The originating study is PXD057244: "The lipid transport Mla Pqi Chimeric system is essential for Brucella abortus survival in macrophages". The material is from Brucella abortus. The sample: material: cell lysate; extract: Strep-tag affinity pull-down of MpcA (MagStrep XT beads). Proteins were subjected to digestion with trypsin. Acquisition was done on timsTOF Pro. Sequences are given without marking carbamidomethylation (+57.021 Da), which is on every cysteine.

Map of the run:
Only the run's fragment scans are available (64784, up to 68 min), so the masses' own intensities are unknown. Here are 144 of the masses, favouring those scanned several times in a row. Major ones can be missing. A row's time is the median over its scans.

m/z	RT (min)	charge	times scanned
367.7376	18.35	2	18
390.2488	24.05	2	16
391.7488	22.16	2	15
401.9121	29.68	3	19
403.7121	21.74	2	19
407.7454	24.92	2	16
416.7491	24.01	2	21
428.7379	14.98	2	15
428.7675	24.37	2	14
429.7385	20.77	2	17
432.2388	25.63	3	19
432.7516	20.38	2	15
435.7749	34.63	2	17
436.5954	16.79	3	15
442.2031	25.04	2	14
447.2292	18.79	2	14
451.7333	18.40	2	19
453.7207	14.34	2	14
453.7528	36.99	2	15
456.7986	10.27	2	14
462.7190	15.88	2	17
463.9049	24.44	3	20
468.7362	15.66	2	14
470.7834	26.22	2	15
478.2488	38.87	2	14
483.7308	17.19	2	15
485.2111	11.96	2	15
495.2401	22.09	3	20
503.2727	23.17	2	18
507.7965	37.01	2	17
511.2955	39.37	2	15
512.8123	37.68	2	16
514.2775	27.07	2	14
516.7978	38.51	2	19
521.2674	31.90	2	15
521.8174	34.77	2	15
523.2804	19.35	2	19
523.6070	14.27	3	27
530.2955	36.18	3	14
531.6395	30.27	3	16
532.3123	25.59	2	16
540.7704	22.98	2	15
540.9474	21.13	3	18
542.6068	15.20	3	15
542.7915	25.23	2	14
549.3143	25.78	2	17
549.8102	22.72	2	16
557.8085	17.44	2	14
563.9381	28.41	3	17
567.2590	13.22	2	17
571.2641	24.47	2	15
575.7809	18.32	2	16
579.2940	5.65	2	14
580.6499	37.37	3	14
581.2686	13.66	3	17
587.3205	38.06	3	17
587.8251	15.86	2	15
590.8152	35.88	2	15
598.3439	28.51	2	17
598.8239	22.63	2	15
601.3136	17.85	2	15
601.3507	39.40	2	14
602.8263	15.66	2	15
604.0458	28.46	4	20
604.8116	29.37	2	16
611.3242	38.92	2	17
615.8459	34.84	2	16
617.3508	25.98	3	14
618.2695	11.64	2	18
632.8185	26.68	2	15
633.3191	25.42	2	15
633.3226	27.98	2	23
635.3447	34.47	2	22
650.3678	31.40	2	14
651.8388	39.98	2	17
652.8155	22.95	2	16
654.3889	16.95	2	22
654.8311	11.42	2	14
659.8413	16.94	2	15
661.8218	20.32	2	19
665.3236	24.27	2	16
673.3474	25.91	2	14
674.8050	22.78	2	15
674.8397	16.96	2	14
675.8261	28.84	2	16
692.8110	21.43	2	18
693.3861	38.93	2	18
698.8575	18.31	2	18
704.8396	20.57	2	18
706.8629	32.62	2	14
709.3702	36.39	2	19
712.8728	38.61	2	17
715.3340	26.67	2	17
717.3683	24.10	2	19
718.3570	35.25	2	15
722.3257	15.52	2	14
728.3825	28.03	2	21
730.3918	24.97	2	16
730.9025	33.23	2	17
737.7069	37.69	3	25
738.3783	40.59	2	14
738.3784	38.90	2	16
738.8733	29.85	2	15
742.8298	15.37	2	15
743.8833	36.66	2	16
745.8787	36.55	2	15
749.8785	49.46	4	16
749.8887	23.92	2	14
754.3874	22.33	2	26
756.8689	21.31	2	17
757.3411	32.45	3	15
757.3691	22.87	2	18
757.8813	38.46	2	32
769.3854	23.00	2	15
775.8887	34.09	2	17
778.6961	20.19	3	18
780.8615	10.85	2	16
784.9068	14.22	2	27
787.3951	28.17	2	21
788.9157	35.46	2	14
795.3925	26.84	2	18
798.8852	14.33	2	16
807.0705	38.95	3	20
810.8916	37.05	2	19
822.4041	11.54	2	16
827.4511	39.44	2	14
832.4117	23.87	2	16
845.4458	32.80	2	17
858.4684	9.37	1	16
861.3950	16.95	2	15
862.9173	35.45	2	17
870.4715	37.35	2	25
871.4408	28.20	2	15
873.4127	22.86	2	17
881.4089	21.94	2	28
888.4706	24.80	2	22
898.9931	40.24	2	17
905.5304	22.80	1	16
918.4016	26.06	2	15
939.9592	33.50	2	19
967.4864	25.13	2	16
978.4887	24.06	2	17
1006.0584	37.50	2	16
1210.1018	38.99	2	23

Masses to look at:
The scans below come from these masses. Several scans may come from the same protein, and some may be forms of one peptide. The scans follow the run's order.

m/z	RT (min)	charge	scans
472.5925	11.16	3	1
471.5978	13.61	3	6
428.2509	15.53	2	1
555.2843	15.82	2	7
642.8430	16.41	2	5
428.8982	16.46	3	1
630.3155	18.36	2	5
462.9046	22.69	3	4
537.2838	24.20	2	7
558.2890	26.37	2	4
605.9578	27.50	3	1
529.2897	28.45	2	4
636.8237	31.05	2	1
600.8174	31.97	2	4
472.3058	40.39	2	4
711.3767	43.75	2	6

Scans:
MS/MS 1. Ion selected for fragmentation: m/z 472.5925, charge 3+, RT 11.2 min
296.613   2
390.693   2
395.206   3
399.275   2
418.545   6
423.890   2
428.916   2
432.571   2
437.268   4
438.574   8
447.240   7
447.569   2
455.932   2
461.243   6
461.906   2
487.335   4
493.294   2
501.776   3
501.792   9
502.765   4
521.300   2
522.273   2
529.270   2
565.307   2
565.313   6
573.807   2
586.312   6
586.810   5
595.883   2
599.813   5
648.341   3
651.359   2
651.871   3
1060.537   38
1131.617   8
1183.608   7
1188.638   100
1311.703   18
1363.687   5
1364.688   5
Peak annotations: 487.335 (y4), 437.268 (y7^2+), 501.792 (y8^2+), 1131.617 (y9), 1188.638 (y10), 651.359 (y11^2+), 399.275 (y3-17), 586.312 (y10-17^2+), 586.810 (y10-17^2+ 13C)
Suggested sequence: NIGEERTEAIRK (almost certain, 99%)
Protein: Aspartate--tRNA(Asp/Asn) ligase (aspS, Q57DZ8)

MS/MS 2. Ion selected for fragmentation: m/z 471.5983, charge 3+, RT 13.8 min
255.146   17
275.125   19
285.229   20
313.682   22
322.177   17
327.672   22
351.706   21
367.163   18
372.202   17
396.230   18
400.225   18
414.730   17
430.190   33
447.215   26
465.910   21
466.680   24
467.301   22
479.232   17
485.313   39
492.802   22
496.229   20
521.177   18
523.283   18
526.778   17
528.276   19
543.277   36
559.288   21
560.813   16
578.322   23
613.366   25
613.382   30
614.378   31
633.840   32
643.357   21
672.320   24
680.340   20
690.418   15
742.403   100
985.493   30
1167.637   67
Peak annotations: 485.313 (y5), 613.366 (y7), 742.403 (y8), 578.322 (y12^2+), 430.190 (b4), 985.493 (b10), 633.840 (b13^2+), 327.672 (b6-17^2+)
Suggested sequence: KEGDKLEGAGPIAK (almost certain, 99%)
Protein: Aspartate--tRNA(Asp/Asn) ligase (aspS, Q57DZ8)

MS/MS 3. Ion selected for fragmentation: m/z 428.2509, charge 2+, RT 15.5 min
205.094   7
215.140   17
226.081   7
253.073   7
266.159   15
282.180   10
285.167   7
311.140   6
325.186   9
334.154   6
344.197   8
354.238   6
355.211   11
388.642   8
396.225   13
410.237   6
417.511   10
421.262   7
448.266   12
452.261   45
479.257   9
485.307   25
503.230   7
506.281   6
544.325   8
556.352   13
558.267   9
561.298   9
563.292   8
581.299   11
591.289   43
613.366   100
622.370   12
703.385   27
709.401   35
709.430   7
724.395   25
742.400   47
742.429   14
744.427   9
Relative to scan 2, the neutral mass is about 557.29 Da lighter. Shared peaks include that scan's y5, y7 and y8.
Peak annotations: 485.307 (y5), 556.352 (y6), 613.366 (y7), 742.400 (y8), 709.401 (b8), 724.395 (y8-18), 215.140 (a2), 282.180 (internal PIA)
Suggested sequence: LEGAGPIAK (almost certain, 99%)
Protein: Aspartate--tRNA(Asp/Asn) ligase (aspS, Q57DZ8)

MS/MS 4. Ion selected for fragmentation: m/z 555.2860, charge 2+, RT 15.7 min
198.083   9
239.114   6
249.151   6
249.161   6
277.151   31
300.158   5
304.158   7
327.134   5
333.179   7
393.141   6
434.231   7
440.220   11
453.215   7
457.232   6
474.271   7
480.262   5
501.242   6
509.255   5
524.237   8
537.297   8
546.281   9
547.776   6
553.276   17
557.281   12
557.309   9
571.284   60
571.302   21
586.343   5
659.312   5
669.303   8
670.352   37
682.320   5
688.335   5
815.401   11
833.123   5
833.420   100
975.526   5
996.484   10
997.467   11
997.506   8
Peak annotations: 333.179 (y3), 434.231 (y4), 571.284 (y5), 670.352 (y6), 833.420 (y7), 996.484 (y8), 277.151 (b2), 440.220 (b3), 553.276 (y5-18), 815.401 (y7-18), 249.161 (a2), 546.281 (parent-18^2+), 239.114 (internal HT), 327.134 (internal YY)
Suggested sequence: LYYVHTGEK (almost certain, 99%)
Protein: Murein endopeptidase K (BruAb2_0083, Q57A00)

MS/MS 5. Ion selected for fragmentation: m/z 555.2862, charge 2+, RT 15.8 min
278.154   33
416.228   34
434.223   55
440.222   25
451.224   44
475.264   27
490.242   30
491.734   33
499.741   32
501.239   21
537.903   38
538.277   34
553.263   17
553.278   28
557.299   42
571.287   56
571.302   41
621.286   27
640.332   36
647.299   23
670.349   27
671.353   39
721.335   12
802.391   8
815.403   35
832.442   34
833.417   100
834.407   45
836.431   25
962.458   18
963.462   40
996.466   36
The same precursor as scan 4 and at about the same time. Recurring here: scan 4's b3, y4, y5, y6, y7 and y8.
Peak annotations: 434.223 (y4), 571.287 (y5), 670.349 (y6), 833.417 (y7), 996.466 (y8), 440.222 (b3), 834.407 (b7), 963.462 (b8), 553.278 (y5-18), 815.403 (y7-18)
Suggested sequence: LYYVHTGEK (almost certain, 99%)
Protein: Murein endopeptidase K (BruAb2_0083, Q57A00)

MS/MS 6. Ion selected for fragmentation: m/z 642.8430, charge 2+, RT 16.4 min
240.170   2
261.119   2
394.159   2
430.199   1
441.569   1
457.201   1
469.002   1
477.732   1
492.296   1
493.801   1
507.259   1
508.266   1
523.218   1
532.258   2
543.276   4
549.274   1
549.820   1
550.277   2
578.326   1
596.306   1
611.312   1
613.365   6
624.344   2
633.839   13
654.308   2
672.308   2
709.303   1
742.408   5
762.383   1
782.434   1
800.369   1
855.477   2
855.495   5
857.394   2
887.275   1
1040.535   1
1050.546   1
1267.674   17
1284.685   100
Relative to scan 2, the neutral mass is about 128.10 Da lighter. Recurring here: that scan's y7, y8 and y12^2+. Shifted by that mass: scan 2's b10 to 857.394 (b9 here).
Peak annotations: 613.365 (y7), 742.408 (y8), 855.495 (y9), 492.296 (y10^2+), 549.820 (y11^2+), 578.326 (y12^2+), 430.199 (b4), 543.276 (b5), 672.308 (b6), 800.369 (b8), 857.394 (b9), 477.732 (b10^2+), 654.308 (b6-18), 633.839 (parent-18^2+), 1284.685 (parent)
Suggested sequence: EGDKLEGAGPIAK (almost certain, 99%)
Protein: Aspartate--tRNA(Asp/Asn) ligase (aspS, Q57DZ8)

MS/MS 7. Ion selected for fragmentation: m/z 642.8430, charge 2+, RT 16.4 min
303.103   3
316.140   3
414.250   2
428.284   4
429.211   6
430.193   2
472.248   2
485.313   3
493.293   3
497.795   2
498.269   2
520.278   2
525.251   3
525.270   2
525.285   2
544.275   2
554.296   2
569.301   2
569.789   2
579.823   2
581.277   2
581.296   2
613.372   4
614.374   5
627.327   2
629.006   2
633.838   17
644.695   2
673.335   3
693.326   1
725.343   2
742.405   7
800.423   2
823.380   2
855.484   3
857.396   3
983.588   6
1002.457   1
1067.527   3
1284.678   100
The same precursor as scan 6 and at about the same time. Recurring here: that scan's b4, b9, y7, y8 and y9.
Peak annotations: 428.284 (y4), 485.313 (y5), 613.372 (y7), 742.405 (y8), 855.484 (y9), 983.588 (y10), 430.193 (b4), 857.396 (b9), 429.211 (b9^2+), 1067.527 (b11), 569.789 (b12^2+), 525.270 (b5-18), 633.838 (parent-18^2+), 1284.678 (parent)
Suggested sequence: EGDKLEGAGPIAK (almost certain, 99%)
Protein: Aspartate--tRNA(Asp/Asn) ligase (aspS, Q57DZ8)

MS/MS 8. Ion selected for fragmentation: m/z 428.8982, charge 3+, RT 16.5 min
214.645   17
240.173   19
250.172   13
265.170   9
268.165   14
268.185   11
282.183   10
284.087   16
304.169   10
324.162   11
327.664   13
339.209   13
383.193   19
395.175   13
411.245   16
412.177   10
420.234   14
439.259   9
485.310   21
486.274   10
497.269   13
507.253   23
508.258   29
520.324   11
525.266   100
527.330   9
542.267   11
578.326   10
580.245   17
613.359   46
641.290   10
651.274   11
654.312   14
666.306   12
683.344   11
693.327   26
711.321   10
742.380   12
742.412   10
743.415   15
Same neutral mass as scan 6, in a different charge state and at about the same time. Shared peaks include that scan's y7, y8 and y12^2+.
Peak annotations: 214.645 (y4^2+), 485.310 (y5), 613.359 (y7), 742.412 (y8), 578.326 (y12^2+), 284.087 (b3-18), 412.177 (b4-18), 525.266 (b5-18), 654.312 (b6-18), 327.664 (b6-18^2+), 711.321 (b7-18), 268.165 (internal GPI), 282.183 (internal PIA)
Suggested sequence: EGDKLEGAGPIAK (highly likely, 90%)
Protein: Aspartate--tRNA(Asp/Asn) ligase (aspS, Q57DZ8)

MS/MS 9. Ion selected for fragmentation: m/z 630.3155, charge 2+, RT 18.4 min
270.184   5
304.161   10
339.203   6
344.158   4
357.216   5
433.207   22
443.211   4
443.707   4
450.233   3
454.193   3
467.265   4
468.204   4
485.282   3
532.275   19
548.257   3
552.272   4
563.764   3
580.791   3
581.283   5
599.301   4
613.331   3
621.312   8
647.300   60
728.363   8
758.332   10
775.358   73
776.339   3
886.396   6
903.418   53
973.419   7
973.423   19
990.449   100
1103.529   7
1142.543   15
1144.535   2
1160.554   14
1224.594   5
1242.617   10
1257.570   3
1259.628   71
Peak annotations: 304.161 (y2), 433.207 (y3), 532.275 (y4), 647.300 (y5), 775.358 (y6), 903.418 (y7), 990.449 (y8), 1103.529 (y9), 552.272 (y9^2+), 1160.554 (y10), 580.791 (y10^2+), 270.184 (b3), 357.216 (b4), 613.331 (b6), 728.363 (b7), 758.332 (y6-17), 886.396 (y7-17), 443.211 (y7-18^2+), 443.707 (y7-17^2+), 973.423 (y8-17), 1142.543 (y10-18), 339.203 (b4-18), 467.265 (b5-18), 621.312 (parent-18^2+), 1259.628 (parent), 344.158 (internal SQQ)
Suggested sequence: VGLSQQDVEER (almost certain, 99%)
Protein: Aspartate--tRNA(Asp/Asn) ligase (aspS, Q57DZ8)

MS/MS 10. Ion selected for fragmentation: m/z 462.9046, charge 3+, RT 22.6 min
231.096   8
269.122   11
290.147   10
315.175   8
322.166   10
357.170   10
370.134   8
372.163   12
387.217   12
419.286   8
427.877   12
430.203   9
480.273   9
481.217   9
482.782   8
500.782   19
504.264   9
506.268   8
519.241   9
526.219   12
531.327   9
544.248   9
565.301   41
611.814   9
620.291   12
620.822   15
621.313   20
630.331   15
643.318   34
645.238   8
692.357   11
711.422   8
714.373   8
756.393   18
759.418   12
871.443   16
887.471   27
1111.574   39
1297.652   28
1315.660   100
Peak annotations: 290.147 (y2), 387.217 (y6^2+), 887.471 (y7), 500.782 (y8^2+), 565.301 (y9^2+), 1315.660 (y11), 544.248 (y4-17), 643.318 (y5-17), 322.166 (y5-17^2+), 756.393 (y6-17), 1111.574 (y9-18), 620.822 (y10-18^2+), 621.313 (y10-17^2+), 1297.652 (y11-18)
Suggested sequence: AGEELNLVDRDR (almost certain, 99%)
Protein: Aspartate--tRNA(Asp/Asn) ligase (aspS, Q57DZ8)

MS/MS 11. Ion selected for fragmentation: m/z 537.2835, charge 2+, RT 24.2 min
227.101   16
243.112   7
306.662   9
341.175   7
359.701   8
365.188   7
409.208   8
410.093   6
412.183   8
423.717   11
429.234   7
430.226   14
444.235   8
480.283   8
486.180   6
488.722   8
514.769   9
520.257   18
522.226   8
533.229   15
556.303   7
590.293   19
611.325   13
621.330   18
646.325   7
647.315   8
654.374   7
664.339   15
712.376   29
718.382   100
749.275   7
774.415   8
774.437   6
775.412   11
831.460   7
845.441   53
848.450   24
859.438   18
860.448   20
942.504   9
Peak annotations: 621.330 (y5), 718.382 (y6), 359.701 (y6^2+), 831.460 (y7), 243.112 (b2), 942.504 (y8-17), 664.339 (b6-17)
Suggested sequence: NQLPEVM(ox)VK (highly likely, 85%)
Protein: Aspartate--tRNA(Asp/Asn) ligase (aspS, Q57DZ8)

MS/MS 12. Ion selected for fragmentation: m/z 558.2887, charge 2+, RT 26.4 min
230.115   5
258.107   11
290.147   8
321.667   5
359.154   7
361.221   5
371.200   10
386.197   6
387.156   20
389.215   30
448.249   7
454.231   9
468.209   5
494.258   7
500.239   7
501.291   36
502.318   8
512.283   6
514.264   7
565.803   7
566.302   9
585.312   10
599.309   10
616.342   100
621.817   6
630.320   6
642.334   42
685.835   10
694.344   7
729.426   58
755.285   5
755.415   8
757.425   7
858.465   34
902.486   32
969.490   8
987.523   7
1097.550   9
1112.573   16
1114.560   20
Peak annotations: 290.147 (y2), 389.215 (y3), 616.342 (y5), 729.426 (y6), 858.465 (y7), 987.523 (y8), 494.258 (y8^2+), 258.107 (b3), 387.156 (b4), 500.239 (b5), 371.200 (y3-18), 599.309 (y5-17), 969.490 (y8-18), 514.264 (y9-17^2+), 230.115 (a3), 359.154 (a4)
Suggested sequence: AGEELNLVDR (almost certain, 99%)
Protein: Aspartate--tRNA(Asp/Asn) ligase (aspS, Q57DZ8)

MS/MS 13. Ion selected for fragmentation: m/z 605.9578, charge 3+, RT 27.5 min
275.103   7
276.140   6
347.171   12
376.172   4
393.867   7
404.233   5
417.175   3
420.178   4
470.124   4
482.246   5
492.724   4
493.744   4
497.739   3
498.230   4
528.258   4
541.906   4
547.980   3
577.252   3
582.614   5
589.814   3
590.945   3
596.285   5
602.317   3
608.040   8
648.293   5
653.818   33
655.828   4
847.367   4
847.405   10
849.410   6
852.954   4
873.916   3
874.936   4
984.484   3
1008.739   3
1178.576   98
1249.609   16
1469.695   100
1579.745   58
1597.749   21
Peak annotations: 847.405 (y9), 1178.576 (y12), 1249.609 (y13), 653.818 (y14^2+), 1469.695 (y15), 1597.749 (y16), 347.171 (b3), 1579.745 (y16-18), 577.252 (internal PPHGGM)
Suggested sequence: AFQYGAPPHGGMAAGIDR (highly likely, 90%)
Protein: Aspartate--tRNA(Asp/Asn) ligase (aspS, Q57DZ8)

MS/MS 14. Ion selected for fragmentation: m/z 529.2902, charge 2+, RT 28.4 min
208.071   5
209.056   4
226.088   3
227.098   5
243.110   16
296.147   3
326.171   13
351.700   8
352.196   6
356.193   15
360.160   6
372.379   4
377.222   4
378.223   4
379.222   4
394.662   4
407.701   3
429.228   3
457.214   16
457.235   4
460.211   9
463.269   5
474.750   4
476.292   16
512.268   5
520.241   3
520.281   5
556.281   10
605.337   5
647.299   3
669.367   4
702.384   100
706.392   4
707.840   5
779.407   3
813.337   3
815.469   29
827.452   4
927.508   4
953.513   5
Compared with scan 11, the neutral mass is about 15.99 Da lighter. Recurring here: that scan's b2. Shifted by that mass, divided by the ion's charge: that scan's y5 to 605.337, y6 to 702.384, y6^2+ to 351.700, y7 to 815.469.
Peak annotations: 377.222 (y3), 476.292 (y4), 605.337 (y5), 702.384 (y6), 351.700 (y6^2+), 815.469 (y7), 243.110 (b2), 356.193 (b3), 463.269 (y8-18^2+), 520.281 (parent-18^2+), 326.171 (internal PEV), 360.160 (internal EVM), 457.214 (internal PEVM), 556.281 (internal PEVMV)
Suggested sequence: NQLPEVMVK (almost certain, 99%)
Protein: Aspartate--tRNA(Asp/Asn) ligase (aspS, Q57DZ8)

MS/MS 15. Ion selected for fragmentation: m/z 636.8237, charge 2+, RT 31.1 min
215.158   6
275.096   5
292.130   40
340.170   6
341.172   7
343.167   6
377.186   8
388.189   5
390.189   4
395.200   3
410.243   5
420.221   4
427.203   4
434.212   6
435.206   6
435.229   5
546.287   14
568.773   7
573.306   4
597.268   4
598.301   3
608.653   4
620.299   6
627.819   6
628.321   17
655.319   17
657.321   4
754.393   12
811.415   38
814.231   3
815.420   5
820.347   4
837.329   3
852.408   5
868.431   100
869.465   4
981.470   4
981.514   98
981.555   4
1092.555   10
Peak annotations: 435.229 (y3), 598.301 (y4), 655.319 (y5), 754.393 (y6), 811.415 (y7), 868.431 (y8), 981.514 (y9), 292.130 (b2), 1092.555 (y10-17), 388.189 (b3-17), 627.819 (parent-18^2+), 628.321 (parent-17^2+)
Suggested sequence: YQIGGVGYYPR (almost certain, 99%)
Protein: Murein endopeptidase K (BruAb2_0083, Q57A00)

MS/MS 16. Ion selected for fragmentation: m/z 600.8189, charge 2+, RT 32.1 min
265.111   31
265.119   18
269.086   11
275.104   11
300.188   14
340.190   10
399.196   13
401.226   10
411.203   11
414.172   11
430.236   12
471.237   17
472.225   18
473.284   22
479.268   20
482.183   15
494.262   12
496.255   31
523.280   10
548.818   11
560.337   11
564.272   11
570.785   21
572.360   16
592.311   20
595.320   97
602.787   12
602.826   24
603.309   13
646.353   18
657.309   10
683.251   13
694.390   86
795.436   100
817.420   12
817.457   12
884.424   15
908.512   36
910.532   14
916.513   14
Peak annotations: 496.255 (y4), 595.320 (y5), 694.390 (y6), 795.436 (y7), 908.512 (y8), 275.104 (b2-18), 265.119 (a2), 592.311 (parent-17^2+)
Suggested sequence: EYITVVSAYR (almost certain, 99%)
Protein: Murein endopeptidase K (BruAb2_0083, Q57A00)

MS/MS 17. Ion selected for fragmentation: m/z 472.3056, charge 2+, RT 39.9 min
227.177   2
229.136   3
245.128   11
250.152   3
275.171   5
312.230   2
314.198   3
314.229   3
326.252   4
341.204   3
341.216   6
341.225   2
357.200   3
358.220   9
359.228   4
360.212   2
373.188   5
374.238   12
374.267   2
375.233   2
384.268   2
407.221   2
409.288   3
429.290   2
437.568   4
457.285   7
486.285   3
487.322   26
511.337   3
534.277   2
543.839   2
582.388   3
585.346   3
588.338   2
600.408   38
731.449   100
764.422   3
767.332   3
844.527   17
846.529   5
Peak annotations: 275.171 (y3), 374.238 (y4), 487.322 (y5), 600.408 (y6), 731.449 (y7), 844.527 (y8), 457.285 (b4), 429.290 (a4), 227.177 (internal LL), 341.216 (internal LVGA)
Suggested sequence: VIMLLVGAK (almost certain, 99%)
Protein: Aspartate--tRNA(Asp/Asn) ligase (aspS, Q57DZ8)

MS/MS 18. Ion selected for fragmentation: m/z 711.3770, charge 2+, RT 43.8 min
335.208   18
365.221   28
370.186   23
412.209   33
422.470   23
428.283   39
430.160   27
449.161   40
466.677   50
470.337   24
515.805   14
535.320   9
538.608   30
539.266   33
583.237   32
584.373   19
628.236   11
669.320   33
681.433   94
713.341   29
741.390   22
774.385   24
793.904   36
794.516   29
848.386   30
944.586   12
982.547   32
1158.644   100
Peak annotations: 428.283 (y4), 584.373 (y6), 681.433 (y7), 794.516 (y8), 628.236 (b5), 535.320 (internal PGVPLA)
Suggested sequence: AMDYFIPGVPLAK (highly likely, 90%)
Protein: Murein endopeptidase K (BruAb2_0083, Q57A00)

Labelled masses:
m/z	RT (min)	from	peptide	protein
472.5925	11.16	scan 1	NIGEERTEAIRK	aspS
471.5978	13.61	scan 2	KEGDKLEGAGPIAK	aspS
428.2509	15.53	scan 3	LEGAGPIAK	aspS
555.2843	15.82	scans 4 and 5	LYYVHTGEK	Murein endopeptidase K (Q57A00)
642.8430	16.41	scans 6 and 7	EGDKLEGAGPIAK	aspS
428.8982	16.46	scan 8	EGDKLEGAGPIAK	aspS
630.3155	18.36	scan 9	VGLSQQDVEER	aspS
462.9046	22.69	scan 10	AGEELNLVDRDR	aspS
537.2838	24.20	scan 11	NQLPEVM(ox)VK	aspS
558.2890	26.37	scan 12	AGEELNLVDR	aspS
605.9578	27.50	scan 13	AFQYGAPPHGGMAAGIDR	aspS
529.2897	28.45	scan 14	NQLPEVMVK	aspS
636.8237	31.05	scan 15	YQIGGVGYYPR	Murein endopeptidase K (Q57A00)
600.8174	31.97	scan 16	EYITVVSAYR	Murein endopeptidase K (Q57A00)
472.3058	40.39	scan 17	VIMLLVGAK	aspS
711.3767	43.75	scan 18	AMDYFIPGVPLAK	Murein endopeptidase K (Q57A00)

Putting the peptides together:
- Scans 1, 2, 3, 6, 7, 8, 9, 10, 11, 12, 13, 14 and 17: 10 peptides of Aspartate--tRNA(Asp/Asn) ligase (aspS, Q57DZ8). These scans cover residues 362-387, 418-429, 496-504, 509-519 and 526-552 of its 595 residues.
- Scans 4, 5, 15, 16 and 18: 4 peptides of Murein endopeptidase K (BruAb2_0083, Q57A00). These scans cover residues 34-42, 95-104, 130-142 and 150-160 of its 637 residues.